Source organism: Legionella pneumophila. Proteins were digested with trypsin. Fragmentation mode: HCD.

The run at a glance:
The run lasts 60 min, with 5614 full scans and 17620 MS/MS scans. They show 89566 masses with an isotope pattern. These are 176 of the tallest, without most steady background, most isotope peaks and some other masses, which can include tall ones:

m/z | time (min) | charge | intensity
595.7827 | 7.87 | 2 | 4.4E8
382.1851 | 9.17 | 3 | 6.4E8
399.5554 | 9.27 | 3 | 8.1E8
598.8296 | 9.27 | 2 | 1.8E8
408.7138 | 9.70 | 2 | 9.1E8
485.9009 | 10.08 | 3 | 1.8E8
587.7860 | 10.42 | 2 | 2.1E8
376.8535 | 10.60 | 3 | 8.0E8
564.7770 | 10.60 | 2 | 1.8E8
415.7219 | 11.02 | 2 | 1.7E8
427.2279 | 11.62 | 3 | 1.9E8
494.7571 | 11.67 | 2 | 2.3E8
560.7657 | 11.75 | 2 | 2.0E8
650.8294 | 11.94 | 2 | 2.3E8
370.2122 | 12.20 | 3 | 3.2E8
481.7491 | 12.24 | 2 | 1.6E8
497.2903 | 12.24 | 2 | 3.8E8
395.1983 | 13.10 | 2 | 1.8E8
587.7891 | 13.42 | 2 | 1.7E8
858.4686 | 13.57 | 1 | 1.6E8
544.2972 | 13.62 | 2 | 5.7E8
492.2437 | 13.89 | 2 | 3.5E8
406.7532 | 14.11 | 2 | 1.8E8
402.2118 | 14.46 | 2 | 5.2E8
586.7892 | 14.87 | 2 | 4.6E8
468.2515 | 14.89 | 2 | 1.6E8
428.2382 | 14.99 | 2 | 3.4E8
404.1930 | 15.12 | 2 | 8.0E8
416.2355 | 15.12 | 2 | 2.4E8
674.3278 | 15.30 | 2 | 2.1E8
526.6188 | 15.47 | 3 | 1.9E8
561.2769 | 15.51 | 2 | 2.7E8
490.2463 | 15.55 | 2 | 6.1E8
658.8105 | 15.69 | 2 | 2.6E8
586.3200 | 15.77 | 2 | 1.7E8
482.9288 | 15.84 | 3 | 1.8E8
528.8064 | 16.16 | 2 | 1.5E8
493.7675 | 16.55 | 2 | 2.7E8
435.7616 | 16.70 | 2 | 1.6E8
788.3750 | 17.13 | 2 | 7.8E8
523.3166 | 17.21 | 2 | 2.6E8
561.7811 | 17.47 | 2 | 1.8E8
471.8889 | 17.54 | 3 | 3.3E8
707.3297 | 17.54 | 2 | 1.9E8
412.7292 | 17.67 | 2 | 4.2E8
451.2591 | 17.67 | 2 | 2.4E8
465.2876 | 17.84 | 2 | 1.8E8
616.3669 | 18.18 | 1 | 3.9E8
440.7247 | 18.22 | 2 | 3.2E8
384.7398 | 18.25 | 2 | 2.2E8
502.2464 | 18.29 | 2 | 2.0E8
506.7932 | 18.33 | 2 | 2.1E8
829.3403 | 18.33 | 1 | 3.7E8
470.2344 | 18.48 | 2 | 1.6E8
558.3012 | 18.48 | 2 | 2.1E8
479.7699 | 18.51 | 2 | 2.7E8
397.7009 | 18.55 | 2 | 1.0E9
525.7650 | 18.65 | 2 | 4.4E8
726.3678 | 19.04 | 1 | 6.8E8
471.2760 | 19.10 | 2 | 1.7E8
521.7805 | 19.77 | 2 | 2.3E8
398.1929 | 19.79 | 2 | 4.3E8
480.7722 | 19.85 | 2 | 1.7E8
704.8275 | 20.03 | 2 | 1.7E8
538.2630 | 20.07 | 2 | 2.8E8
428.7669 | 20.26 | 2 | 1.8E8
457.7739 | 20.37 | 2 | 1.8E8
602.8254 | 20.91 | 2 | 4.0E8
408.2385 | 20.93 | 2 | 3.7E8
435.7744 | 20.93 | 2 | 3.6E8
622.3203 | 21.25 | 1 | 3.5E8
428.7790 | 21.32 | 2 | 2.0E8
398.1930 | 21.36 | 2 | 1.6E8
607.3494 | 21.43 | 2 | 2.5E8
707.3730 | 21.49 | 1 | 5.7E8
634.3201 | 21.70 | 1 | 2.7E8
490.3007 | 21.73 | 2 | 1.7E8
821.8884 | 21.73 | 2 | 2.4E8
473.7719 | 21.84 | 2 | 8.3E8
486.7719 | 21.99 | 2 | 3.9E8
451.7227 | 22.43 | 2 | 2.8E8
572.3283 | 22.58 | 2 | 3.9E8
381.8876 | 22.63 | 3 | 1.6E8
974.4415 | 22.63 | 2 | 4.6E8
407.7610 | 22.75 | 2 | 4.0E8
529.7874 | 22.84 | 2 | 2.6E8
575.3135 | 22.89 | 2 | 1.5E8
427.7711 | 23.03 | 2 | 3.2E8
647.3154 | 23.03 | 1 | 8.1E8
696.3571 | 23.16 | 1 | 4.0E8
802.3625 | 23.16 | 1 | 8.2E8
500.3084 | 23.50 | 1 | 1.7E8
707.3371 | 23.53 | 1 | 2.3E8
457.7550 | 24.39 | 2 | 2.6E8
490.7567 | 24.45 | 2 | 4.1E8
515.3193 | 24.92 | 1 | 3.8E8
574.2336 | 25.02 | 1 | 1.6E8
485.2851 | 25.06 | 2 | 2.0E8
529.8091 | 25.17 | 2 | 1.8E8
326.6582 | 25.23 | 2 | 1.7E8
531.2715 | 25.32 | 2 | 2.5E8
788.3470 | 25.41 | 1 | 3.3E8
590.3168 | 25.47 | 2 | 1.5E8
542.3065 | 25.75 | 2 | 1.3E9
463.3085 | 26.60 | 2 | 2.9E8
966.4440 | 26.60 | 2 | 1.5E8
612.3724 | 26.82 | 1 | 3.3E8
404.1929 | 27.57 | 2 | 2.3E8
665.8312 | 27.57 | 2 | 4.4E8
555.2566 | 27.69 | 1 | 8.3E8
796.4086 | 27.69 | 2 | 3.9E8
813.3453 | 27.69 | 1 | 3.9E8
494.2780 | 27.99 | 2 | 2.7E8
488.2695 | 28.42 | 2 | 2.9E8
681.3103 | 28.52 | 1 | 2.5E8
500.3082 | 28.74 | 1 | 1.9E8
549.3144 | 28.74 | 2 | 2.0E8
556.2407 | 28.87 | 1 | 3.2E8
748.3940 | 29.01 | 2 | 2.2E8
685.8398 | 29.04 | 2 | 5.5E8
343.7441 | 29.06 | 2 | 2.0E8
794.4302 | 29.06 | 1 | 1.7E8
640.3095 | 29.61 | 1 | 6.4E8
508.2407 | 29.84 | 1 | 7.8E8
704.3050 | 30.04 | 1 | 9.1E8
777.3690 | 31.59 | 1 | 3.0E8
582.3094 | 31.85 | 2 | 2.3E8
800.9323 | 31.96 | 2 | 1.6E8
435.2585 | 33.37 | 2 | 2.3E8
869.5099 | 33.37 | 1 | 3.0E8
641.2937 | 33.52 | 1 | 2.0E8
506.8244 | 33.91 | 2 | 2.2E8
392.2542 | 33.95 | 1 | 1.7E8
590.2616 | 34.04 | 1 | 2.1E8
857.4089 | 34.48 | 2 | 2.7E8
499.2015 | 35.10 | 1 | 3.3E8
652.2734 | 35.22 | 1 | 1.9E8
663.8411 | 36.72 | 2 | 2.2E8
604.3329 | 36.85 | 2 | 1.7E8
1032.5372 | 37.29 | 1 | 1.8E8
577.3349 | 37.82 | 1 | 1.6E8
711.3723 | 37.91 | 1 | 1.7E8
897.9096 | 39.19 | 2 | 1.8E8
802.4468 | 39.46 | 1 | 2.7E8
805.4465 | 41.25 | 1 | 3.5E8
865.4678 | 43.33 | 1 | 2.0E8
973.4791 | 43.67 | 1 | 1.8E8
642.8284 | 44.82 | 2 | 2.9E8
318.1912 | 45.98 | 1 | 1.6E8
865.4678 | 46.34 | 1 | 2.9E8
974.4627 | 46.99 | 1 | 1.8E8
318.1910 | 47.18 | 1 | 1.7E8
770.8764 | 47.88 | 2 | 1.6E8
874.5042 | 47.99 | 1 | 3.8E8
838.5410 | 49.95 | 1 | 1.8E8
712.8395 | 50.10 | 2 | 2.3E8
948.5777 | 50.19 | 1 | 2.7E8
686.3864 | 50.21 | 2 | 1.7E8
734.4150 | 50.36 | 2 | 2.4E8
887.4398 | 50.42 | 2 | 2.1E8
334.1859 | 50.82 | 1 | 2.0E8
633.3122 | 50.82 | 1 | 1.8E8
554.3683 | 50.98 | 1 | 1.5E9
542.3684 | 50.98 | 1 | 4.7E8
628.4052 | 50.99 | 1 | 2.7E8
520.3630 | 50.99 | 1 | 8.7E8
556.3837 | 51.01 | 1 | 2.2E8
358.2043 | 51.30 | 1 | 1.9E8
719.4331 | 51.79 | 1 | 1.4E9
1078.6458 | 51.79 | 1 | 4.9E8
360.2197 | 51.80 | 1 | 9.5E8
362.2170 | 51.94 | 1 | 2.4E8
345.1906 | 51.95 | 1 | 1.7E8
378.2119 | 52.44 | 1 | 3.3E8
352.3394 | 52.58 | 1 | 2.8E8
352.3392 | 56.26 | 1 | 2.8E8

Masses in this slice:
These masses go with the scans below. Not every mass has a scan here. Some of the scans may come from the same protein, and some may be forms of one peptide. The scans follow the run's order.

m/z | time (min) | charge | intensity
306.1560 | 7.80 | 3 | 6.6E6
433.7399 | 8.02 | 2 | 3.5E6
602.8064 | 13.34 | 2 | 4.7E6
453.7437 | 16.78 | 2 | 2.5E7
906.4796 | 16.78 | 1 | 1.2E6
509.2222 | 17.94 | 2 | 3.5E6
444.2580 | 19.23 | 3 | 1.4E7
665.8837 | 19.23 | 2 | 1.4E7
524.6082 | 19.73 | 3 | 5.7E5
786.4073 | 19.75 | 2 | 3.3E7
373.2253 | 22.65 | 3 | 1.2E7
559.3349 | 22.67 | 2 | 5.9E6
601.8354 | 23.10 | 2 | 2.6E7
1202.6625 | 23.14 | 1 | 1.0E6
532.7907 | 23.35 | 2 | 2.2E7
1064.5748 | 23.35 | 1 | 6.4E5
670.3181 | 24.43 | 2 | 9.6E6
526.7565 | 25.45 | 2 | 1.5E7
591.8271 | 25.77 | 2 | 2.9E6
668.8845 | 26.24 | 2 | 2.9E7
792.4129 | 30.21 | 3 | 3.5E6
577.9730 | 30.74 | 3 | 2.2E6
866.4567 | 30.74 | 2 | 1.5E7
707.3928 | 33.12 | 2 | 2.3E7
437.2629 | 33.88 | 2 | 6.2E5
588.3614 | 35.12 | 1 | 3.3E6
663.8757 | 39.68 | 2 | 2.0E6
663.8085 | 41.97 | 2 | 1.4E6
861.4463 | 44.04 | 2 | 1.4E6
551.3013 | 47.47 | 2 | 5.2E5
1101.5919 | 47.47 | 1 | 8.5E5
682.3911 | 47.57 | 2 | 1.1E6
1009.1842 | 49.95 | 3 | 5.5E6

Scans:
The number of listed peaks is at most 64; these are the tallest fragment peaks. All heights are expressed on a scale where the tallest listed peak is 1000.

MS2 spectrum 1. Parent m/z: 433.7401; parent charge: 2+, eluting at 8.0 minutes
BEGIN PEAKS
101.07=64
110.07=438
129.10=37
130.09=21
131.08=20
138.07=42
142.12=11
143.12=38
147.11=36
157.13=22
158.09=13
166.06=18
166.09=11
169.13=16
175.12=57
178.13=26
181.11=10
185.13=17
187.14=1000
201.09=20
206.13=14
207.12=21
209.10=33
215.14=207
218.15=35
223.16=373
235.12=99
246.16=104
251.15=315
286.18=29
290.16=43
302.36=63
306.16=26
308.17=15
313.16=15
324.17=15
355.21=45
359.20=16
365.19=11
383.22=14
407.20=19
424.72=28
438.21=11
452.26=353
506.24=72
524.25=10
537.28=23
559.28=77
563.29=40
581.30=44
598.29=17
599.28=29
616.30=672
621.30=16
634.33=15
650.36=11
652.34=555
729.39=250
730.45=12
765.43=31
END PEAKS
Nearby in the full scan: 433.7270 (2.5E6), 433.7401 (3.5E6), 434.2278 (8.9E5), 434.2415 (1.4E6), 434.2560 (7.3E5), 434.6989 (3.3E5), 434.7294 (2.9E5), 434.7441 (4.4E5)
Peak identities: 110.07 [imm(H)] | 129.10 [y1-18] | 130.09 [y1-17] | 147.11 [y1] | 157.13 [int(LA-28)] | 181.11 [int(HA-28)] | 185.13 [int(LA)] | 187.14 [a2] | 201.09 [int(AE)] | 207.12 [int(PH-28)] | 209.10 [int(HA)] | 215.14 [b2] | 218.15 [y2] | 235.12 [int(PH)] | 286.18 [b3] | 306.16 [int(PHA)] | 355.21 [y3] | 383.22 [y7^2] | 452.26 [y4] | 563.29 [y5-18] | 581.30 [y5] | 634.33 [y6-18] | 652.34 [y6] | 765.43 [y7]
Proposed sequence: TLAEPHAK (confidence 99%)
Protein: Large ribosomal subunit protein uL10 (rplJ, Q5ZYQ2)
Probably mixed in: HLGPSEAR (2+), giving 175.12 [y1] | 246.16 [y2] | 251.15 [b2] | 308.17 [b3] | 559.28 [y5] | 616.30 [y6] | 621.30 [b6] | 729.39 [y7]

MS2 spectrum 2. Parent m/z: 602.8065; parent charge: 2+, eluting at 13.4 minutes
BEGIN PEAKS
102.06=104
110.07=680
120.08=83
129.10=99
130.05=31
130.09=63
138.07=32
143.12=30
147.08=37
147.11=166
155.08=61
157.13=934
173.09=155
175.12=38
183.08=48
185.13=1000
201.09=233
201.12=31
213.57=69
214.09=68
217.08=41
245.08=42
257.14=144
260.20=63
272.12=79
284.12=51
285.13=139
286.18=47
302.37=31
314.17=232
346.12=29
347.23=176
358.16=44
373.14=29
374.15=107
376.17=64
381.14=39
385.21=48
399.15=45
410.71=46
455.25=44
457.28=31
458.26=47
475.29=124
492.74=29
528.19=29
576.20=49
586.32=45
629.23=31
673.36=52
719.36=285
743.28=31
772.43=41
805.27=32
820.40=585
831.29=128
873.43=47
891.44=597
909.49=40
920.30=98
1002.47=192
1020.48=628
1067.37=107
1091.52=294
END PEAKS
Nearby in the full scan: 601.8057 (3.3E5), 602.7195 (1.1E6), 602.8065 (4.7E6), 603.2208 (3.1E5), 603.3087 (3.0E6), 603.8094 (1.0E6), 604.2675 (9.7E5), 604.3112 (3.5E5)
Peak identities: 102.06 [imm(E)] | 129.10 [y1-18] | 130.09 [y1-17] | 147.11 [y1] | 155.08 [int(AT-18)] | 157.13 [a2] | 173.09 [int(AT)] | 183.08 [int(AE-18)] | 185.13 [b2] | 201.09 [int(AE)] | 201.12 [int(SL)] | 217.08 [int(TD)] | 245.08 [int(DE)] | 260.20 [y2] | 272.12 [int(AEA)] | 286.18 [a3] | 314.17 [b3] | 346.12 [int(TDE)] | 347.23 [y3] | 373.14 [int(DEQ)] | 385.21 [b4] | 410.71 [y7^2] | 457.28 [y4-18] | 458.26 [y4-17] | 475.29 [y4] | 586.32 [y5-18] | 719.36 [y6] | 820.40 [y7] | 873.43 [y8-18] | 891.44 [y8] | 1002.47 [y9-18] | 1020.48 [y9] | 1091.52 [y10]
Proposed sequence: LAEATDEQSLK (confidence 99%)
Protein: Multifunctional virulence effector protein DrrA (drrA, Q29ST3)

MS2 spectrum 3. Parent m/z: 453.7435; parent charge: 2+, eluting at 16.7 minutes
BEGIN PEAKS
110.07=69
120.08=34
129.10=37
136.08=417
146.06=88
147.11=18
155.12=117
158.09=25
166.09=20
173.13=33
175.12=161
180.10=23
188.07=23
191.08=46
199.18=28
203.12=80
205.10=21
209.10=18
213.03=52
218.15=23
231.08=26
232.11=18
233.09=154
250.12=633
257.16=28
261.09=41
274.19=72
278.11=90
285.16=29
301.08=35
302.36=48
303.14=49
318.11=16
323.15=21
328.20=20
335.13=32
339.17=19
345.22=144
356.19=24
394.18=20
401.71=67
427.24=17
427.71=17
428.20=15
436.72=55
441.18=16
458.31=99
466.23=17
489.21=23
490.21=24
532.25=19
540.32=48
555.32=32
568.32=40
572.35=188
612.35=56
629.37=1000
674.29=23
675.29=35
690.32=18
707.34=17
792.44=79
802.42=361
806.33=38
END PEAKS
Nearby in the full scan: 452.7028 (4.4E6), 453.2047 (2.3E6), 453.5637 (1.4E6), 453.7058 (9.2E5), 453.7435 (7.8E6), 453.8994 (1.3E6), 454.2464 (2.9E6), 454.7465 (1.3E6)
Peak identities: 136.08 [imm(Y)] | 158.09 [y1-17] | 175.12 [y1] | 250.12 [a2] | 257.16 [y2-17] | 261.09 [b2-17] | 274.19 [y2] | 278.11 [b2] | 285.16 [int(GNL)] | 318.11 [b3-17] | 328.20 [y3-17] | 335.13 [b3] | 345.22 [y3] | 356.19 [int(GNLA)] | 458.31 [y4] | 555.32 [y5-17] | 572.35 [y5] | 612.35 [y6-17] | 629.37 [y6] | 792.44 [y7]
Proposed sequence: NYGNLAVR (confidence 99%)
Protein: Type IV secretion protein IcmK (JBJ86_08695, A0AAN5T1D4)

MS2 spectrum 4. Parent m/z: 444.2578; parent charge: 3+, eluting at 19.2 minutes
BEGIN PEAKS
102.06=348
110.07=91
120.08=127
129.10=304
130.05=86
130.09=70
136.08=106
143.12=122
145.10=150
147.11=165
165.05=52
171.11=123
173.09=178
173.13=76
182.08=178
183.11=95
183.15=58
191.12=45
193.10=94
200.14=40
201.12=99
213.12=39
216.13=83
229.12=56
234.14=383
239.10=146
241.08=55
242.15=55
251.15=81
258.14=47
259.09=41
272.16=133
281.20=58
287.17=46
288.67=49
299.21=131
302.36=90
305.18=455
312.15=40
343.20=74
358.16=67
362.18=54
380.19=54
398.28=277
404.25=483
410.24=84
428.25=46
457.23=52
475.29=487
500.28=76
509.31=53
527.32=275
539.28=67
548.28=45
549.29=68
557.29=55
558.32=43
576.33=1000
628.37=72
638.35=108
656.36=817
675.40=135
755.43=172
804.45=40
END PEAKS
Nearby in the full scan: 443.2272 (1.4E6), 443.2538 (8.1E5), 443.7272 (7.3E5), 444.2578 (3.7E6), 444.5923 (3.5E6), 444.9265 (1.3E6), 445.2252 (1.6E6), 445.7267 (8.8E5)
Peak identities: 102.06 [imm(E)] | 129.10 [y1-18] | 130.09 [y1-17] | 143.12 [int(AV-28)] | 145.10 [int(TA-28)] | 147.11 [y1] | 171.11 [int(AV)] | 173.09 [int(TA)] | 173.13 [int(VT-28)] | 183.11 [b2-17] | 200.14 [b2] | 201.12 [int(VT)] | 216.13 [y2-18] | 229.12 [int(VE)] | 234.14 [y2] | 241.08 [int(EE-18)] | 242.15 [int(AVA)] | 258.14 [int(VAS)] | 259.09 [int(EE)] | 272.16 [int(VTA)] | 281.20 [b3-18] | 287.17 [y3-18] | 288.67 [y6^2] | 299.21 [b3] | 305.18 [y3] | 343.20 [int(TAVA)] | 358.16 [int(VEE)] | 398.28 [b4] | 404.25 [y4] | 457.23 [int(VVEE)] | 475.29 [y5] | 509.31 [b5-18] | 527.32 [b5] | 558.32 [y6-18] | 576.33 [y6] | 628.37 [a6] | 638.35 [b6-18] | 656.36 [b6] | 675.40 [y7] | 755.43 [b7] | 804.45 [y8]
Proposed sequence: KAVVEEVTAVASK (confidence 99%)
Protein: Large ribosomal subunit protein uL10 (rplJ, Q5ZYQ2)

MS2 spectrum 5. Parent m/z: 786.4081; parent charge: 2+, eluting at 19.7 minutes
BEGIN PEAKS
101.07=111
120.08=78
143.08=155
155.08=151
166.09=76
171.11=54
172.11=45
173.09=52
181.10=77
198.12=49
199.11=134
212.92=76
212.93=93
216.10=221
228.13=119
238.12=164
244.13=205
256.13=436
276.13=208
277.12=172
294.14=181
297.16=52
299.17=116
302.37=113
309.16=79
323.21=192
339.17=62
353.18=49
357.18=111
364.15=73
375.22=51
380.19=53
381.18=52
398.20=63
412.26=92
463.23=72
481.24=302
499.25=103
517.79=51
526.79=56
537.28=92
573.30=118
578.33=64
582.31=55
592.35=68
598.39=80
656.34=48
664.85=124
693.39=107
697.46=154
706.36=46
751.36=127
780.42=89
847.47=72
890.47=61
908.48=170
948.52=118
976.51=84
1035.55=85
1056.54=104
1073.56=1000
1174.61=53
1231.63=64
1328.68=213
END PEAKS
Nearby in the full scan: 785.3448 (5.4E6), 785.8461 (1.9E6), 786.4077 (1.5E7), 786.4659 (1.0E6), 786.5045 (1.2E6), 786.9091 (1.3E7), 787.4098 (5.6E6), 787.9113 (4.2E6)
Peak identities: 101.07 [imm(Q)] | 120.08 [imm(F)] | 143.08 [b2] | 155.08 [int(PG)] | 166.09 [y1] | 171.11 [int(TP-28)] | 173.09 [int(AT)] | 181.10 [int(TP-18)] | 199.11 [int(TP)] | 216.10 [int(SQ)] | 238.12 [int(TPG-18)] | 244.13 [b3] | 256.13 [int(TPG)] | 276.13 [y2-18] | 277.12 [y2-17] | 294.14 [y2] | 323.21 [int(PPK)] | 353.18 [int(PGTP)] | 357.18 [int(TPGT)] | 364.15 [y3-17] | 380.19 [b5-18] | 381.18 [y3] | 398.20 [b5] | 481.24 [b6-18] | 499.25 [b6] | 537.28 [y10^2] | 578.33 [int(PGTPPK)] | 592.35 [int(PPKPTA)] | 664.85 [y13^2] | 706.36 [y14-18^2] | 751.36 [y7] | 976.51 [y9] | 1056.54 [y10-17] | 1073.56 [y10] | 1174.61 [y11] | 1231.63 [y12] | 1328.68 [y13]
Proposed sequence: AATPGTPPKPTATSQF (confidence 99%)
Protein: Type IV secretion protein IcmK (JBJ86_08695, A0AAN5T1D4)

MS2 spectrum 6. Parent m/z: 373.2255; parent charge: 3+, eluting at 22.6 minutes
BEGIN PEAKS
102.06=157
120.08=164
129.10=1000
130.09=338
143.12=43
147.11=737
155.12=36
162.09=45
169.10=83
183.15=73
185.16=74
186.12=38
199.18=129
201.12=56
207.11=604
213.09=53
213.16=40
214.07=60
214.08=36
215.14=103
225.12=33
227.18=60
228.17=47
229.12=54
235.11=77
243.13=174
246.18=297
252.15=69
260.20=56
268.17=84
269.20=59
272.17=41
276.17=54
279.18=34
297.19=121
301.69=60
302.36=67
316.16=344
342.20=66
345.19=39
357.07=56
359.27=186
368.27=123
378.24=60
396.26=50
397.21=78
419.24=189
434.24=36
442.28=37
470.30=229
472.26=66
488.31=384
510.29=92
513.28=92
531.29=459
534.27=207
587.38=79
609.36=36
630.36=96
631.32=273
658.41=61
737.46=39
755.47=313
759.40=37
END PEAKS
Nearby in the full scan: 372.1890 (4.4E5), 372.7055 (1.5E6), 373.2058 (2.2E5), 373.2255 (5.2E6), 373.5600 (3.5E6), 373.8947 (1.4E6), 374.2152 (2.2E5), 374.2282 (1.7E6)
Peak identities: 102.06 [imm(E)] | 120.08 [imm(F)] | 129.10 [y1-18] | 130.09 [y1-17] | 147.11 [y1] | 169.10 [int(PA)] | 185.16 [int(LV-28)] | 201.12 [int(VE-28)] | 207.11 [a2] | 213.16 [int(LV)] | 215.14 [int(EL-28)] | 225.12 [int(EL-18)] | 228.17 [y2-18] | 229.12 [int(VE)] | 235.11 [b2] | 243.13 [int(EL)] | 246.18 [y2] | 268.17 [int(PAV)] | 276.17 [int(FK)] | 297.19 [int(KPA)] | 342.20 [int(VEL)] | 345.19 [b3-18] | 359.27 [y3] | 378.24 [y7^2] | 396.26 [int(KPAV)] | 397.21 [int(PAVE)] | 442.28 [y8^2] | 470.30 [y4-18] | 488.31 [y4] | 510.29 [int(PAVEL)] | 513.28 [b5-18] | 531.29 [b5] | 587.38 [y5] | 609.36 [int(PAVELV)] | 630.36 [b6] | 658.41 [y6] | 737.46 [y7-18] | 755.47 [y7] | 759.40 [b7]
Proposed sequence: SFKPAVELVK (confidence 99%)
Protein: Rieske (2Fe-2S) protein (ndoA, A0A378KBT7)

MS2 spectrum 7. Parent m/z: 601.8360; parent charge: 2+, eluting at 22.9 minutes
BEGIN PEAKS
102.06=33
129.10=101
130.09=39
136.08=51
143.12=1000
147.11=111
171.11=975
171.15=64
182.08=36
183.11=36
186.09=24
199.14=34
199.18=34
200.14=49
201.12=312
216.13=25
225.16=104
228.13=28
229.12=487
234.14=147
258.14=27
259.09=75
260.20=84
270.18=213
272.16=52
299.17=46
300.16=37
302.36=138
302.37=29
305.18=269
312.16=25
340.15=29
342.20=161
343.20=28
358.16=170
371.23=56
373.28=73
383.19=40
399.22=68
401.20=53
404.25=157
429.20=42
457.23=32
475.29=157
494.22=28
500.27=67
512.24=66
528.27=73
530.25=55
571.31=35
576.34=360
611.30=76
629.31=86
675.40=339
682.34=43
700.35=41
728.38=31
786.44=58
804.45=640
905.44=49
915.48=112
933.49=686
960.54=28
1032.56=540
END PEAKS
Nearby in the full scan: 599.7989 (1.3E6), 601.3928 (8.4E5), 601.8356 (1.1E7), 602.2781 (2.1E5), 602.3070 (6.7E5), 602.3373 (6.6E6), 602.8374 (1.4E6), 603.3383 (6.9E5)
Against scan 4, this peptide measures about 128.09 Da lighter. Recurring here: scan 4's y1, y2, y3, y4, y5, y6, y7 and y8. Shifted by that mass: scan 4's b3 to 171.11 (b2 here), b4 to 270.18 (b3 here), b5 to 399.22 (b4 here), b6 to 528.27 (b5 here).
Peak identities: 102.06 [imm(E)] | 129.10 [y1-18] | 130.09 [y1-17] | 143.12 [a2] | 147.11 [y1] | 171.11 [b2] | 171.15 [int(VV-28)] | 183.11 [int(VT-18)] | 199.14 [int(VV)] | 201.12 [int(VT)] | 216.13 [y2-18] | 229.12 [int(VE)] | 234.14 [y2] | 258.14 [int(VAS)] | 259.09 [int(EE)] | 270.18 [b3] | 272.16 [int(VTA)] | 305.18 [y3] | 340.15 [int(VEE-18)] | 343.20 [int(TAVA)] | 358.16 [int(VEE)] | 371.23 [a4] | 399.22 [b4] | 401.20 [int(EVTA)] | 404.25 [y4] | 457.23 [int(VVEE)] | 475.29 [y5] | 500.27 [a5] | 528.27 [b5] | 576.34 [y6] | 675.40 [y7] | 728.38 [b7] | 786.44 [y8-18] | 804.45 [y8] | 915.48 [y9-18] | 933.49 [y9] | 1032.56 [y10]
Proposed sequence: AVVEEVTAVASK (confidence 99%)
Protein: Large ribosomal subunit protein uL10 (rplJ, Q5ZYQ2)

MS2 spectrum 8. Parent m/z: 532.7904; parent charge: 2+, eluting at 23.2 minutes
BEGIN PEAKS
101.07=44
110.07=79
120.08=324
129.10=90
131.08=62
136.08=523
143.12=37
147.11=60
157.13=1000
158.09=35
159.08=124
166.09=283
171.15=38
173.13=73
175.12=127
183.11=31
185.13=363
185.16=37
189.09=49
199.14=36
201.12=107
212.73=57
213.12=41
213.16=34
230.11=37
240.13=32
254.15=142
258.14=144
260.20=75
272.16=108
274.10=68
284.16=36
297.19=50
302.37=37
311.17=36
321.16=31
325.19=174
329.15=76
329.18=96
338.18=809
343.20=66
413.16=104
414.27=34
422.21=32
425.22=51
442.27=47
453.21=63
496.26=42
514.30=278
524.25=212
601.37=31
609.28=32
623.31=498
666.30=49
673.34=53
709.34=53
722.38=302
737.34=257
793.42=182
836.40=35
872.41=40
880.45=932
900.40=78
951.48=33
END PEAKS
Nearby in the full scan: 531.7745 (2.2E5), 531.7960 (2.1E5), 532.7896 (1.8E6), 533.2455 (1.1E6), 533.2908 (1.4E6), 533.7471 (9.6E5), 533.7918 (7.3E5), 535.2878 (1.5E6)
Peak identities: 131.08 [int(SA-28)] | 136.08 [imm(Y)] | 157.13 [a2] | 158.09 [y1-17] | 159.08 [int(SA)] | 171.15 [int(VV-28)] | 173.13 [int(IS-28)] | 175.12 [y1] | 183.11 [int(IS-18)] | 185.13 [b2] | 199.14 [int(VV)] | 201.12 [int(IS)] | 240.13 [int(SAV-18)] | 254.15 [b3-18] | 258.14 [int(SAV)] | 272.16 [b3] | 321.16 [y2-17] | 325.19 [b4-18] | 338.18 [y2] | 343.20 [b4] | 414.27 [a5] | 442.27 [b5] | 453.21 [y3] | 524.25 [y4] | 623.31 [y5] | 722.38 [y6] | 793.42 [y7] | 880.45 [y8]
Proposed sequence: AISAVVADYR (confidence 99%)
Protein: Large ribosomal subunit protein uL10 (rplJ, Q5ZYQ2)

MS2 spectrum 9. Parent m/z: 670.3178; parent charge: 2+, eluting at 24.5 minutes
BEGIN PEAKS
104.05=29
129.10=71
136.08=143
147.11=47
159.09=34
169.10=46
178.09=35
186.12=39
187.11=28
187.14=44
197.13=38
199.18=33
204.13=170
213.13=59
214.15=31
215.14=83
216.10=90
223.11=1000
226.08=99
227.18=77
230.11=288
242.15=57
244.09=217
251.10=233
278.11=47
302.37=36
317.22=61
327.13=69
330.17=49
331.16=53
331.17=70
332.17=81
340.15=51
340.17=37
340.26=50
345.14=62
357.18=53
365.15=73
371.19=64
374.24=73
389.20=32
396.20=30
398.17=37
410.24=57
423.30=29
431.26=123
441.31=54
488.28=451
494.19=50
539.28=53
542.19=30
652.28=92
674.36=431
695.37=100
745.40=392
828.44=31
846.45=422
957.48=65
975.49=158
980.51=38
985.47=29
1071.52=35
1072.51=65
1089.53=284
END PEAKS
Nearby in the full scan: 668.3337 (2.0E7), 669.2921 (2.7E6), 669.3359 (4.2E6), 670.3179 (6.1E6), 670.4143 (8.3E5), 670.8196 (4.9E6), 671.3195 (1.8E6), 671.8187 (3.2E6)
Peak identities: 129.10 [y1-18] | 136.08 [imm(Y)] | 147.11 [y1] | 159.09 [imm(W)] | 186.12 [y2-18] | 187.11 [y2-17] | 204.13 [y2] | 216.10 [int(NE-28)] | 223.11 [a2] | 226.08 [int(NE-18)] | 244.09 [int(NE)] | 251.10 [b2] | 278.11 [int(YN)] | 317.22 [y3] | 327.13 [int(NET-18)] | 345.14 [int(NET)] | 365.15 [b3] | 374.24 [y4] | 431.26 [y5] | 488.28 [y6] | 494.19 [b4] | 674.36 [y7] | 745.40 [y8] | 828.44 [y9-18] | 846.45 [y9] | 957.48 [y10-18] | 975.49 [y10] | 1071.52 [y11-18] | 1072.51 [y11-17] | 1089.53 [y11]
Proposed sequence: SYNETAWGGGLGK (confidence 99%)
Protein: Lipid A acyltransferase PagP (pagP, Q5ZZI5)

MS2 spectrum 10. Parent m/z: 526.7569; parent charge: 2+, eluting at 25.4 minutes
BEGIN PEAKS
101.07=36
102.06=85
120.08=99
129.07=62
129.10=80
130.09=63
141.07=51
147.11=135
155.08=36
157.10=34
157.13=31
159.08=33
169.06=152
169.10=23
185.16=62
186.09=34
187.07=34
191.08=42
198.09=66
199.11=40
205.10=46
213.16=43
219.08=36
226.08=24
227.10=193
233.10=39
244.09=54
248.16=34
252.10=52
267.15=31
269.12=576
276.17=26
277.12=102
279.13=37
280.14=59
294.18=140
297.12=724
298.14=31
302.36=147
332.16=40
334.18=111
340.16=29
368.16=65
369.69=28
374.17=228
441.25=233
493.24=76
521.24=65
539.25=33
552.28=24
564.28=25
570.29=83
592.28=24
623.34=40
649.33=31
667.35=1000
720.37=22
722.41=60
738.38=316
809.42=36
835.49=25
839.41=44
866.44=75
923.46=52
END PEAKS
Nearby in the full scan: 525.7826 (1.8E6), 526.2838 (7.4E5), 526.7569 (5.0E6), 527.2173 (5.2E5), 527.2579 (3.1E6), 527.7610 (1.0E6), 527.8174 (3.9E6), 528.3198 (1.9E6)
Peak identities: 101.07 [int(GA-28)] | 102.06 [a1] | 120.08 [imm(F)] | 129.07 [int(GA)] | 129.10 [y1-18] | 130.09 [y1-17] | 147.11 [y1] | 159.08 [a2] | 169.06 [b2-18] | 169.10 [int(AP)] | 186.09 [int(GGA)] | 187.07 [b2] | 199.11 [int(PE-28)] | 226.08 [b3-18] | 227.10 [int(PE)] | 244.09 [b3] | 276.17 [y2-18] | 277.12 [int(EF)] | 294.18 [y2] | 297.12 [b4-18] | 298.14 [int(APE)] | 334.18 [y5^2] | 368.16 [b5-18] | 369.69 [y6^2] | 374.17 [int(PEF)] | 441.25 [y3] | 521.24 [int(PEFF)] | 552.28 [y4-18] | 570.29 [y4] | 649.33 [y5-18] | 667.35 [y5] | 720.37 [y6-18] | 738.38 [y6] | 809.42 [y7] | 866.44 [y8] | 923.46 [y9]
Proposed sequence: EGGAAPEFFK (confidence 99%)
Protein: AI-2E family transporter (ydiK, A0A2S8CD58)
Probably mixed in: M[Oxidation]AIVFVETK (2+), giving 219.08 [b2] | 248.16 [y2] | 332.16 [b3] | 623.34 [y5] | 722.41 [y6] | 835.49 [y7]

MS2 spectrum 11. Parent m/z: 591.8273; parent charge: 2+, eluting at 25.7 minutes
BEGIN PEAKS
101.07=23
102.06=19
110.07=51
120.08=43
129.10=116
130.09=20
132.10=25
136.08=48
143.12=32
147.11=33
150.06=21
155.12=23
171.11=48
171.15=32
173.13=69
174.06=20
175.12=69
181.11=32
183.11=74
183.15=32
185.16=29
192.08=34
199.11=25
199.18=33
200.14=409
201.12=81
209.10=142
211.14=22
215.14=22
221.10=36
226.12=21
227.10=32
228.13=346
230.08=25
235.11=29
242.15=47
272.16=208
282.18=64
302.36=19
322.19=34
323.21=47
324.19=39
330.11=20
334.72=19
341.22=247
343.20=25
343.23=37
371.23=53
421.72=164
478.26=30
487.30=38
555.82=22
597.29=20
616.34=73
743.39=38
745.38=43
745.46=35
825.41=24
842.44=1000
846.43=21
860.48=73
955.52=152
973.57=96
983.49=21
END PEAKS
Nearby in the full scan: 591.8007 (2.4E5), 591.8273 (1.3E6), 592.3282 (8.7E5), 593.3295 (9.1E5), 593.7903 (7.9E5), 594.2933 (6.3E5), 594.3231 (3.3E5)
Peak identities: 101.07 [imm(Q)] | 102.06 [imm(E)] | 175.12 [y1] | 183.15 [int(LP-28)] | 199.11 [int(PE-28)] | 200.14 [a2] | 211.14 [int(LP)] | 227.10 [int(PE)] | 228.13 [b2] | 242.15 [int(QI)] | 323.21 [b3-18] | 324.19 [b3-17] | 341.22 [b3] | 421.72 [y7^2] | 478.26 [y8^2] | 487.30 [y4] | 597.29 [int(PEEQI)] | 616.34 [y5] | 745.38 [y6] | 825.41 [y7-17] | 842.44 [y7] | 955.52 [y8]
Proposed sequence: NLLPEEQIAR (confidence 99%)
Protein: Multifunctional virulence effector protein DrrA (drrA, Q29ST3)

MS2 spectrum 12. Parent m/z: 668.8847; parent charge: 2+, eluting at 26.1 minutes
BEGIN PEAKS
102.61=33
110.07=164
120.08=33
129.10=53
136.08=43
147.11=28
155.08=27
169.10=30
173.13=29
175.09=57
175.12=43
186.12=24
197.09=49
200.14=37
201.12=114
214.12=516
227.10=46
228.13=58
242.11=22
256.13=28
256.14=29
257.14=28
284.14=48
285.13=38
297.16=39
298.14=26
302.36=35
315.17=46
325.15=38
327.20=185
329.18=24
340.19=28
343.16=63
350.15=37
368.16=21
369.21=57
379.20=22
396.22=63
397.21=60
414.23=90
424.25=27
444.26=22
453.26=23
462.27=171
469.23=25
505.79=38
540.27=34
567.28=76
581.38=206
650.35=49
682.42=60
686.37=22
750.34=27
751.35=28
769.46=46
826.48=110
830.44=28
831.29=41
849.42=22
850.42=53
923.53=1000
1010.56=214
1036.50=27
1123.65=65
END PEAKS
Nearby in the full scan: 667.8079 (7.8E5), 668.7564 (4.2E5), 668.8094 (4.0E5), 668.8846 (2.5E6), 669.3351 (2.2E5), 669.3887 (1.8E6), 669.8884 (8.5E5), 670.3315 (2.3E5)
Peak identities: 155.08 [int(PG)] | 173.13 [int(LS-28)] | 175.12 [y1] | 186.12 [a2] | 197.09 [b2-17] | 200.14 [int(NL-28)] | 201.12 [int(LS)] | 214.12 [b2] | 228.13 [int(NL)] | 242.11 [int(SPG)] | 297.16 [int(NLS-18)] | 315.17 [int(NLS)] | 327.20 [b3] | 343.16 [int(PGST)] | 396.22 [b4-18] | 397.21 [b4-17] | 414.23 [b4] | 453.26 [y9-18^2] | 462.27 [y9^2] | 505.79 [y10^2] | 581.38 [y5] | 682.42 [y6] | 769.46 [y7] | 826.48 [y8] | 923.53 [y9] | 1010.56 [y10] | 1123.65 [y11]
Proposed sequence: VNLSPGSTPPVIR (confidence 99%)
Protein: Type IV secretion protein IcmK (JBJ86_08695, A0AAN5T1D4)

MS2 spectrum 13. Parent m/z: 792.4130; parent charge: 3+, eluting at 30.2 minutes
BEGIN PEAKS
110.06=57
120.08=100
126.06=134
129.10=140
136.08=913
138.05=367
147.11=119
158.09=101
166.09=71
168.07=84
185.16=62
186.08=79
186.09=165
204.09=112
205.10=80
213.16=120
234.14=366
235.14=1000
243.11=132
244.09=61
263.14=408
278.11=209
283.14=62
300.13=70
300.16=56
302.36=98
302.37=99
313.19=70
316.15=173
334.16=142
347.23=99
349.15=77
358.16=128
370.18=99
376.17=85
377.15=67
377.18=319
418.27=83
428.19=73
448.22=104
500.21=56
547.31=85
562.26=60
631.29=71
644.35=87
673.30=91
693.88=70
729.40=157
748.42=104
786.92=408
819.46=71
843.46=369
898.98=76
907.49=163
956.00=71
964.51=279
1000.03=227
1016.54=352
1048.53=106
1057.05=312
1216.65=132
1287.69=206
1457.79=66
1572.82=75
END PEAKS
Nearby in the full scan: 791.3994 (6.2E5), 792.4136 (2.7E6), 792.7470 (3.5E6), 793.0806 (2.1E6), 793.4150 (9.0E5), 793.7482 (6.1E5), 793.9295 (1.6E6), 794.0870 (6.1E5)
Peak identities: 129.10 [y1-18] | 136.08 [imm(Y)] | 147.11 [y1] | 158.09 [int(NA-28)] | 186.09 [int(NA)] | 234.14 [y2] | 235.14 [a2] | 243.11 [int(NQ)] | 263.14 [b2] | 278.11 [int(YN)] | 300.13 [int(NAN)] | 300.16 [int(IDA)] | 347.23 [y3] | 349.15 [int(YNA)] | 377.18 [b3] | 418.27 [y4] | 428.19 [int(NANQ)] | 448.22 [b4] | 547.31 [y5] | 562.26 [b5] | 644.35 [y12^2] | 693.88 [y13^2] | 729.40 [y14^2] | 786.92 [y15^2] | 843.46 [y16^2] | 898.98 [y17-17^2] | 907.49 [y17^2] | 956.00 [y18-17^2] | 964.51 [y18^2] | 1000.03 [y19^2] | 1016.54 [y9] | 1048.53 [y20-17^2] | 1057.05 [y20^2] | 1216.65 [y11] | 1287.69 [y12] | 1457.79 [y14] | 1572.82 [y15]
Proposed sequence: VYNANQIDAVASLPTRDEAISK (confidence 99%)
Protein: Large ribosomal subunit protein uL10 (rplJ, Q5ZYQ2)

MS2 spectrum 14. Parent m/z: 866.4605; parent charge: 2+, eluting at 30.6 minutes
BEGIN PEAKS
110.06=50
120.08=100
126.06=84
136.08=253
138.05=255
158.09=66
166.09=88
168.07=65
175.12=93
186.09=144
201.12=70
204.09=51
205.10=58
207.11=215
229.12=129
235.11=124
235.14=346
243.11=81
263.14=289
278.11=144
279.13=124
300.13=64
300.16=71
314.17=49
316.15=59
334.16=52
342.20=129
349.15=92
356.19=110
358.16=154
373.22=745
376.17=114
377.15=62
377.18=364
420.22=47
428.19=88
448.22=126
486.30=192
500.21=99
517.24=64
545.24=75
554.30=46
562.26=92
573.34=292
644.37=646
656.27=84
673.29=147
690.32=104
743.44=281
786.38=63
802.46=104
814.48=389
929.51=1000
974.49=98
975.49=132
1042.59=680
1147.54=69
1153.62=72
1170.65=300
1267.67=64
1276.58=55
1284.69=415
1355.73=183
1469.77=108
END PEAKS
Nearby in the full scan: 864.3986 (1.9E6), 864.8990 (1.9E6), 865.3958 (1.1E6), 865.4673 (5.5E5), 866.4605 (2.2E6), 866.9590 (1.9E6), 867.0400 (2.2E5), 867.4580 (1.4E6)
Compared with scan 13, this peptide measures about 643.31 Da lighter. Shared peaks include scan 13's b2, b3, b4 and b5. Moved by the same mass: scan 13's y9 to 373.22 (y3 here), y11 to 573.34 (y5 here), y12 to 644.37 (y6 here), y14 to 814.48 (y8 here), y15 to 929.51 (y9 here).
Peak identities: 136.08 [imm(Y)] | 158.09 [y1-17] | 175.12 [y1] | 186.09 [int(NA)] | 201.12 [int(SL)] | 229.12 [int(ID)] | 235.14 [a2] | 243.11 [int(NQ)] | 263.14 [b2] | 278.11 [int(YN)] | 300.13 [int(NAN)] | 300.16 [int(IDA)] | 349.15 [int(YNA)] | 356.19 [y3-17] | 373.22 [y3] | 377.18 [b3] | 420.22 [a4] | 428.19 [int(NANQ)] | 448.22 [b4] | 486.30 [y4] | 545.24 [b5-17] | 562.26 [b5] | 573.34 [y5] | 644.37 [y6] | 673.29 [b6-17] | 690.32 [b6] | 743.44 [y7] | 786.38 [b7-17] | 814.48 [y8] | 929.51 [y9] | 1042.59 [y10] | 1153.62 [y11-17] | 1170.65 [y11] | 1267.67 [y12-17] | 1284.69 [y12] | 1355.73 [y13] | 1469.77 [y14]
Proposed sequence: VYNANQIDAVASLPTR (confidence 90%)
Protein: Large ribosomal subunit protein uL10 (rplJ, Q5ZYQ2)

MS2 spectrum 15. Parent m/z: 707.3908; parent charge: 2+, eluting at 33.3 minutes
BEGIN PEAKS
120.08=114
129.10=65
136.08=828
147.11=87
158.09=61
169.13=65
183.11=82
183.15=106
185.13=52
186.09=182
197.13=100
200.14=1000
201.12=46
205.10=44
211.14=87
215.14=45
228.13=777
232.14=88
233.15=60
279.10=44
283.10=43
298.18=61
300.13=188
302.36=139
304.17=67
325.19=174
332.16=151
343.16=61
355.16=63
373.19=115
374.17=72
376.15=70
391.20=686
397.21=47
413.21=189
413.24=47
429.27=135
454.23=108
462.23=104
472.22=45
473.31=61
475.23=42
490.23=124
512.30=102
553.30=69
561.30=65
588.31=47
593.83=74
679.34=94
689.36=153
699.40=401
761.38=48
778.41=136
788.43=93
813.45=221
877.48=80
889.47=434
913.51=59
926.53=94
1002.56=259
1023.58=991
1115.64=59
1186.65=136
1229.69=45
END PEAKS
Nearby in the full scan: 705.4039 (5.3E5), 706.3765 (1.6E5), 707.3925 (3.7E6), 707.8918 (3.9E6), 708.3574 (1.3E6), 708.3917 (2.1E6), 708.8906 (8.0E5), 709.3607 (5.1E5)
Peak identities: 129.10 [y1-18] | 136.08 [imm(Y)] | 147.11 [y1] | 183.15 [int(PL-28)] | 200.14 [a2] | 211.14 [int(PL)] | 228.13 [b2] | 325.19 [int(PLN)] | 355.16 [int(PEQ)] | 373.19 [b3-18] | 374.17 [b3-17] | 391.20 [b3] | 454.23 [int(LNPE)] | 473.31 [y4] | 512.30 [y9^2] | 553.30 [int(PEQVV)] | 593.83 [y10^2] | 679.34 [int(PLNPEQ)] | 699.40 [y6] | 813.45 [y7] | 926.53 [y8] | 1023.58 [y9] | 1186.65 [y10]
Proposed sequence: NLYPLNPEQVVK (confidence 99%)
Protein: Type IV secretion protein IcmK (JBJ86_08695, A0AAN5T1D4)

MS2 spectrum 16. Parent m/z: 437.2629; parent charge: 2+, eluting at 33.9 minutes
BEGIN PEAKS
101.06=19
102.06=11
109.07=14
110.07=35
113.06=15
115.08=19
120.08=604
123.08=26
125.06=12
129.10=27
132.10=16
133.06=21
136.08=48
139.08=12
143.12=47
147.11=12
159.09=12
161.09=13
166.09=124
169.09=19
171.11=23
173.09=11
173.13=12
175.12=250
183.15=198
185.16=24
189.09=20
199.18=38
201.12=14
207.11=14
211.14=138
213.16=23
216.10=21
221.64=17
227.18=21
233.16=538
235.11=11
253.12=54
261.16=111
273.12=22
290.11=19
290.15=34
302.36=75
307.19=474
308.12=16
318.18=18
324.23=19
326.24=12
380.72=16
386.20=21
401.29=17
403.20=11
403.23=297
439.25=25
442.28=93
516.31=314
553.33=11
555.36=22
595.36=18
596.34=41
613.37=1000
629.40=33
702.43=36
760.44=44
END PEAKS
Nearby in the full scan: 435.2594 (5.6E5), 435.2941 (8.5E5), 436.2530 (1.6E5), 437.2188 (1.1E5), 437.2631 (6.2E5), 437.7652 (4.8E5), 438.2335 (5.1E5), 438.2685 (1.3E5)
Peak identities: 120.08 [imm(F)] | 175.12 [y1] | 183.15 [int(PL-28)] | 199.18 [int(LI-28)] | 211.14 [int(PL)] | 227.18 [int(LI)] | 233.16 [a2] | 261.16 [b2] | 273.12 [y2-17] | 290.15 [y2] | 307.19 [y5^2] | 324.23 [int(PLI)] | 380.72 [y6^2] | 386.20 [y3-17] | 403.23 [y3] | 439.25 [int(PLID)] | 516.31 [y4] | 595.36 [y5-18] | 596.34 [y5-17] | 613.37 [y5] | 760.44 [y6]
Proposed sequence: IFPLIDR (confidence 99%)
Protein: Uncharacterized protein (C3928_09165, A0A2S6EYH3)

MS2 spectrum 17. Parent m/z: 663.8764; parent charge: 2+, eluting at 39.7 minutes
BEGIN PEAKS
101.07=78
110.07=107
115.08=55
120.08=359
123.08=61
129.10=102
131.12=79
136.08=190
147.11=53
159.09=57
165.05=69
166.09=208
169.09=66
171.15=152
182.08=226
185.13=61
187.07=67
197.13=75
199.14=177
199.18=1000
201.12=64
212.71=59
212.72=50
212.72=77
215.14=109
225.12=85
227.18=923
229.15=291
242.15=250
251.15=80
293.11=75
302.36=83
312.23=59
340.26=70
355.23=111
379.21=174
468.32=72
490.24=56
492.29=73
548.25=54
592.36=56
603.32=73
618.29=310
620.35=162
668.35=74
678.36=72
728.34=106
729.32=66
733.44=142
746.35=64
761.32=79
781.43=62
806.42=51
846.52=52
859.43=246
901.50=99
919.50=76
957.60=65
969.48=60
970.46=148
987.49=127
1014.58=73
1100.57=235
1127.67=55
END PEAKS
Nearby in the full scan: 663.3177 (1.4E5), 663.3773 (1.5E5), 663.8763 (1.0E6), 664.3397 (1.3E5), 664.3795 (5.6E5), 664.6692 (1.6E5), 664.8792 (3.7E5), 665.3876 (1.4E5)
Peak identities: 101.07 [imm(Q)] | 110.07 [imm(H)] | 136.08 [imm(Y)] | 182.08 [y1] | 187.07 [int(GE)] | 199.18 [a2] | 227.18 [b2] | 242.15 [int(LQ)] | 251.15 [int(HI)] | 293.11 [y2-18] | 340.26 [b3] | 355.23 [int(LLQ)] | 379.21 [int(IQH)] | 468.32 [b4] | 492.29 [int(IQHI)] | 618.29 [y5] | 728.34 [y6-18] | 729.32 [y6-17] | 746.35 [y6] | 846.52 [b7] | 859.43 [y7] | 969.48 [y8-18] | 970.46 [y8-17] | 987.49 [y8] | 1100.57 [y9] | 1127.67 [b10-18]
Proposed sequence: LLLQIQHIGEY (confidence 99%)
Protein: AI-2E family transporter (ydiK, A0A2S8CD58)

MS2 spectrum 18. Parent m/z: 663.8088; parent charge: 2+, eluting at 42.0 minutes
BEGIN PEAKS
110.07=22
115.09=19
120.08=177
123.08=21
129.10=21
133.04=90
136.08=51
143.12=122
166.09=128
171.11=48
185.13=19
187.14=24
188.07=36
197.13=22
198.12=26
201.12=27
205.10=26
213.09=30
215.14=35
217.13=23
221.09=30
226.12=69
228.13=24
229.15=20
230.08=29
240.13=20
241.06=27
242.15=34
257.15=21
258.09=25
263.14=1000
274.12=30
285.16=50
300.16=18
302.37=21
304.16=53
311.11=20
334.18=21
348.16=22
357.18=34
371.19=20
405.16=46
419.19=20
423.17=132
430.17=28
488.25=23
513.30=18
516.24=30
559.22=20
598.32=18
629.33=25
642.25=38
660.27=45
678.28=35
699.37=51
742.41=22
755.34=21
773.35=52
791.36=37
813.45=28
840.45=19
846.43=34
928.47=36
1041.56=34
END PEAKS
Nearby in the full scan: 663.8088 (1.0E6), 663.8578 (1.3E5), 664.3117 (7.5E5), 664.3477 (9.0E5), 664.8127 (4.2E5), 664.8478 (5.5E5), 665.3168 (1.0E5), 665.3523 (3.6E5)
Peak identities: 120.08 [imm(F)] | 133.04 [imm(C(cam))] | 166.09 [y1] | 187.14 [a2] | 197.13 [b2-18] | 201.12 [int(SI)] | 215.14 [b2] | 258.09 [int(C[Carbamidomethyl]P)] | 263.14 [y2] | 274.12 [int(IC[Carbamidomethyl])] | 405.16 [y3-18] | 423.17 [y3] | 660.27 [b6-18] | 678.28 [b6] | 773.35 [b7-18] | 791.36 [b7]
Proposed sequence: ITESC[Carbamidomethyl]SIIC[Carbamidomethyl]PF (confidence 99%)
Protein: Rieske (2Fe-2S) protein (ndoA, A0A378KBT7)

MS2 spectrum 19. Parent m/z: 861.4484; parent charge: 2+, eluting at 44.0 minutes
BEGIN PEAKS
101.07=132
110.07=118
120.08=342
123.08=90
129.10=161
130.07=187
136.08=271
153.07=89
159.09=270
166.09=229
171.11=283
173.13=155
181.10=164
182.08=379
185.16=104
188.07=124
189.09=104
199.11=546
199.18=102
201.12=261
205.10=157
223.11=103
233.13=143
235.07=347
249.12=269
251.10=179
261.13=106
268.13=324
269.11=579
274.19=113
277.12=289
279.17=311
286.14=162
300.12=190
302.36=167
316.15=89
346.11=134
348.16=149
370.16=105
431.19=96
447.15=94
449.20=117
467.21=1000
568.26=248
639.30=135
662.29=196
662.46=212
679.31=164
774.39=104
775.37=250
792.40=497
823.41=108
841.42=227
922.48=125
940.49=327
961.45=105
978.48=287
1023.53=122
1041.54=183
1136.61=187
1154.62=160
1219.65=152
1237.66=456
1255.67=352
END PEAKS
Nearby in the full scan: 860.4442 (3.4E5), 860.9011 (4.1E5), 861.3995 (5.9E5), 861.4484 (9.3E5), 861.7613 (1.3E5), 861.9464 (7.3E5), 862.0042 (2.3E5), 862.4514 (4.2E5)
Peak identities: 110.07 [imm(H)] | 120.08 [imm(F)] | 136.08 [imm(Y)] | 171.11 [int(TP-28)] | 173.13 [int(LS-28)] | 181.10 [int(TP-18)] | 182.08 [y1] | 189.09 [int(TS)] | 199.11 [int(TP)] | 201.12 [int(LS)] | 249.12 [a2] | 251.10 [y2-18] | 268.13 [int(PTS-18)] | 269.11 [y2] | 277.12 [b2] | 286.14 [int(PTS)] | 370.16 [y3] | 449.20 [y4-18] | 467.21 [y4] | 568.26 [y5] | 823.41 [b7-18] | 841.42 [b7] | 922.48 [b8-18] | 940.49 [b8] | 1023.53 [b9-18] | 1041.54 [b9] | 1136.61 [b10-18] | 1154.62 [b10] | 1237.66 [b11-18] | 1255.67 [b11]
Proposed sequence: EFLSNLHVTLTPTSY (confidence 90%)
Protein: AI-2E family transporter (ydiK, A0A2S8CD58)

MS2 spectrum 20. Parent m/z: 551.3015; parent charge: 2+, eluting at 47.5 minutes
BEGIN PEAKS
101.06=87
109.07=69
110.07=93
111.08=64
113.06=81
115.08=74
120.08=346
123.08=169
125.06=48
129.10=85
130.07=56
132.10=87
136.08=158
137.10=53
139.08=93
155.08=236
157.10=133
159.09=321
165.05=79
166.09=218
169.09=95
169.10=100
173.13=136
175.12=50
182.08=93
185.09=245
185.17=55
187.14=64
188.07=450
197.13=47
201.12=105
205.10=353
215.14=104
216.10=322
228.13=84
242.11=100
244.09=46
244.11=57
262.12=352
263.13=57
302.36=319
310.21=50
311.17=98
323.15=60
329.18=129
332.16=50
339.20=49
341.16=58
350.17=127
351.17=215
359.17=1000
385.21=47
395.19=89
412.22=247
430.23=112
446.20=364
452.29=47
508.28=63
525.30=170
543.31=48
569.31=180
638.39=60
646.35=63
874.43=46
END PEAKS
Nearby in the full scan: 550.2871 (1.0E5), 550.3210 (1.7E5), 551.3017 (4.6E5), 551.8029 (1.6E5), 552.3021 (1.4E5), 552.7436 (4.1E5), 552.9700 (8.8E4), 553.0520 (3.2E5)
Peak identities: 159.09 [imm(W)] | 205.10 [y1] | 216.10 [b2] | 242.11 [int(SPG)] | 244.11 [y2-18] | 262.12 [y2] | 311.17 [b3-18] | 329.18 [b3] | 341.16 [y3-18] | 359.17 [y3] | 412.22 [b4-18] | 430.23 [b4] | 446.20 [y4] | 525.30 [b5-18] | 543.31 [b5] | 638.39 [b6-18]
Proposed sequence: TNLTILSPGW (confidence 99%)
Protein: Type IV secretion protein IcmK (JBJ86_08695, A0AAN5T1D4)

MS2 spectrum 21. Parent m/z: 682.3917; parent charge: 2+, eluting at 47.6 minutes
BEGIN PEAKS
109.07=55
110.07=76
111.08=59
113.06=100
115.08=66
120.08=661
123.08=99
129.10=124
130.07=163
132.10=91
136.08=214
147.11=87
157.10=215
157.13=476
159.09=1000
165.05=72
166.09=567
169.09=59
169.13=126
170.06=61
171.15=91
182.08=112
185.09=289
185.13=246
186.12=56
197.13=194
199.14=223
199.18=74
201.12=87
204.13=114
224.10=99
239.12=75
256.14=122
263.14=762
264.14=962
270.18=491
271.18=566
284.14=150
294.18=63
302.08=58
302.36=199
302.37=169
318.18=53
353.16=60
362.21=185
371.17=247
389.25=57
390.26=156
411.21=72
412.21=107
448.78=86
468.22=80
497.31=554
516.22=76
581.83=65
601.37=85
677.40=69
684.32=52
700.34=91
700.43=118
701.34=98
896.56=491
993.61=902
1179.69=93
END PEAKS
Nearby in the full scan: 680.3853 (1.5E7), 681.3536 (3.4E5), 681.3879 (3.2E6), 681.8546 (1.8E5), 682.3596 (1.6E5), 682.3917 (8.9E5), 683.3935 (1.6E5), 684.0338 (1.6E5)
Peak identities: 129.10 [y1-18] | 147.11 [y1] | 157.10 [a2] | 159.09 [imm(W)] | 185.09 [b2] | 186.12 [y2-18] | 204.13 [y2] | 294.18 [int(PPV)] | 353.16 [b3-18] | 371.17 [b3] | 448.78 [y9^2] | 468.22 [b4] | 497.31 [y10^2] | 581.83 [y11-17^2] | 601.37 [y6] | 700.43 [y7] | 896.56 [y9] | 993.61 [y10] | 1179.69 [y11]
Proposed sequence: SPWPPVVGNLLGK (confidence 99%)
Protein: Rieske (2Fe-2S) protein (ndoA, A0A378KBT7)

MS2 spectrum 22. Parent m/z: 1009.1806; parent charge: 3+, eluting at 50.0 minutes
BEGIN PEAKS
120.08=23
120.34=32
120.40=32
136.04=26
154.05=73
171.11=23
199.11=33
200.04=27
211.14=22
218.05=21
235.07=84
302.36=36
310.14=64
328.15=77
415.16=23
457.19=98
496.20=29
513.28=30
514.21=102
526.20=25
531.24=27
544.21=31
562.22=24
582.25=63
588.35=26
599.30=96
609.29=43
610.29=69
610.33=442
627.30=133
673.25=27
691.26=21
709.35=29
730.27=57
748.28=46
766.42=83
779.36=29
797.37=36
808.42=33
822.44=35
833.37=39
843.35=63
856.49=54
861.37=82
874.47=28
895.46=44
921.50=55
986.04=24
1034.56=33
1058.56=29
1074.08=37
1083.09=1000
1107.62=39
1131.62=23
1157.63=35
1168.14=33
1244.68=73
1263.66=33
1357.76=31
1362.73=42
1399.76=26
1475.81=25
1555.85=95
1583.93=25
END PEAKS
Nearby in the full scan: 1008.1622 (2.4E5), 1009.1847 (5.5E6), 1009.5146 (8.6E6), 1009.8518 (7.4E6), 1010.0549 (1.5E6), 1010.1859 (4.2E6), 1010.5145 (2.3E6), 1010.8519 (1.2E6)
Peak identities: 171.11 [int(GI)] | 199.11 [int(PT)] | 211.14 [int(IP)] | 235.07 [b2] | 310.14 [int(PTE-18)] | 328.15 [int(PTE)] | 415.16 [b4-18] | 457.19 [int(PTEE)] | 513.28 [y5] | 514.21 [int(PTEEG)] | 544.21 [b5-18] | 562.22 [b5] | 582.25 [int(PPSAND)] | 610.33 [y6] | 627.30 [int(PTEEGI)] | 673.25 [b6-18] | 691.26 [b6] | 730.27 [b7-18] | 748.28 [b7] | 766.42 [y8] | 797.37 [b8-64] | 833.37 [a8] | 843.35 [b8-18] | 861.37 [b8] | 895.46 [y9] | 986.04 [y19^2] | 1034.56 [y20^2] | 1074.08 [y21-18^2] | 1083.09 [y21^2] | 1107.62 [y11] | 1168.14 [y23^2] | 1244.68 [y12] | 1357.76 [y13] | 1583.93 [y15]
Proposed sequence: SM[Oxidation]PTEEGIPPSANDLLLHVLEGVPPPGSR (confidence 99%)
Protein: Type IV secretion protein IcmK (JBJ86_08695, A0AAN5T1D4)
Probably mixed in: ASSSPIIVDNLVLVGFSDGK (2+), giving 610.29 [y6] | 709.35 [y7] | 822.44 [y8] | 921.50 [y9] | 1263.66 [y12] | 1362.73 [y13] | 1475.81 [y14]

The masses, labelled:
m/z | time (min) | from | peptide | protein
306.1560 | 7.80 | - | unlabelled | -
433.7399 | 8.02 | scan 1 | TLAEPHAK | rplJ
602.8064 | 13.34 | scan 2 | LAEATDEQSLK | drrA
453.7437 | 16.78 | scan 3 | NYGNLAVR | Type IV secretion protein IcmK (A0AAN5T1D4)
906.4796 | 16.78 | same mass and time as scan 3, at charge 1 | NYGNLAVR | Type IV secretion protein IcmK (A0AAN5T1D4)
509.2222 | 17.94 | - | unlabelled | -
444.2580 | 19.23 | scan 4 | KAVVEEVTAVASK | rplJ
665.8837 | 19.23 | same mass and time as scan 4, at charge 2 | KAVVEEVTAVASK | rplJ
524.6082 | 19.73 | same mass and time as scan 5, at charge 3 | AATPGTPPKPTATSQF | Type IV secretion protein IcmK (A0AAN5T1D4)
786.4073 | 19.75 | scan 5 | AATPGTPPKPTATSQF | Type IV secretion protein IcmK (A0AAN5T1D4)
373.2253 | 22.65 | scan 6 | SFKPAVELVK | ndoA
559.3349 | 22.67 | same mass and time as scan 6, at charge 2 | SFKPAVELVK | ndoA
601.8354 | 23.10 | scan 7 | AVVEEVTAVASK | rplJ
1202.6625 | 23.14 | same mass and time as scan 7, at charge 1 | AVVEEVTAVASK | rplJ
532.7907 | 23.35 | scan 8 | AISAVVADYR | rplJ
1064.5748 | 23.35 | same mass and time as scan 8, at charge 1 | AISAVVADYR | rplJ
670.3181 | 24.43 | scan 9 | SYNETAWGGGLGK | pagP
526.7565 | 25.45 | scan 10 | EGGAAPEFFK | ydiK
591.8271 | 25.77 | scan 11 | NLLPEEQIAR | drrA
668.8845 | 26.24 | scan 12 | VNLSPGSTPPVIR | Type IV secretion protein IcmK (A0AAN5T1D4)
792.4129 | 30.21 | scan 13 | VYNANQIDAVASLPTRDEAISK | rplJ
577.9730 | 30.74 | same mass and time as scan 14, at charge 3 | VYNANQIDAVASLPTR | rplJ
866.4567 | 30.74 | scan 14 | VYNANQIDAVASLPTR | rplJ
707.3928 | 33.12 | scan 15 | NLYPLNPEQVVK | Type IV secretion protein IcmK (A0AAN5T1D4)
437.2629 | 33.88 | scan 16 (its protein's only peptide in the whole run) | IFPLIDR | Uncharacterized protein (A0A2S6EYH3) (rests on one peptide)
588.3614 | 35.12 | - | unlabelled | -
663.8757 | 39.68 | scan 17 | LLLQIQHIGEY | ydiK
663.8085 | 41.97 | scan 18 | ITESC[Carbamidomethyl]SIIC[Carbamidomethyl]PF | ndoA
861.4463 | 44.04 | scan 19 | EFLSNLHVTLTPTSY | ydiK
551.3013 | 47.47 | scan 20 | TNLTILSPGW | Type IV secretion protein IcmK (A0AAN5T1D4)
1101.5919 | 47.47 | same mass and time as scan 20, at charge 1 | TNLTILSPGW | Type IV secretion protein IcmK (A0AAN5T1D4)
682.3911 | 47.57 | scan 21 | SPWPPVVGNLLGK | ndoA
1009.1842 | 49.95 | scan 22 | SM[Oxidation]PTEEGIPPSANDLLLHVLEGVPPPGSR | Type IV secretion protein IcmK (A0AAN5T1D4)

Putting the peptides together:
- Scans 1, 4, 7, 8, 13 and 14: 6 peptides of Large ribosomal subunit protein uL10 (rplJ, Q5ZYQ2). These scans cover residues 9-31, 117-138 and 153-160 of its 177 residues.
- Scans 2 and 11: 2 peptides of Multifunctional virulence effector protein DrrA (drrA, Q29ST3). These scans cover residues 282-291 and 579-589 of its 647 residues.
- Scans 3, 5, 12, 15, 20 and 22: 6 peptides of Type IV secretion protein IcmK (JBJ86_08695, A0AAN5T1D4). These scans cover residues 118-129, 142-170, 222-229, 265-293 and 315-324 of its 361 residues.
- Scans 6, 18 and 21: 3 peptides of Rieske (2Fe-2S) protein (ndoA, A0A378KBT7). These scans cover residues 2-11, 55-65 and 81-93 of its 117 residues.
- Scans 10, 17 and 19: 3 peptides of AI-2E family transporter (ydiK, A0A2S8CD58). These scans cover residues 100-109, 134-148 and 181-191 of its 350 residues.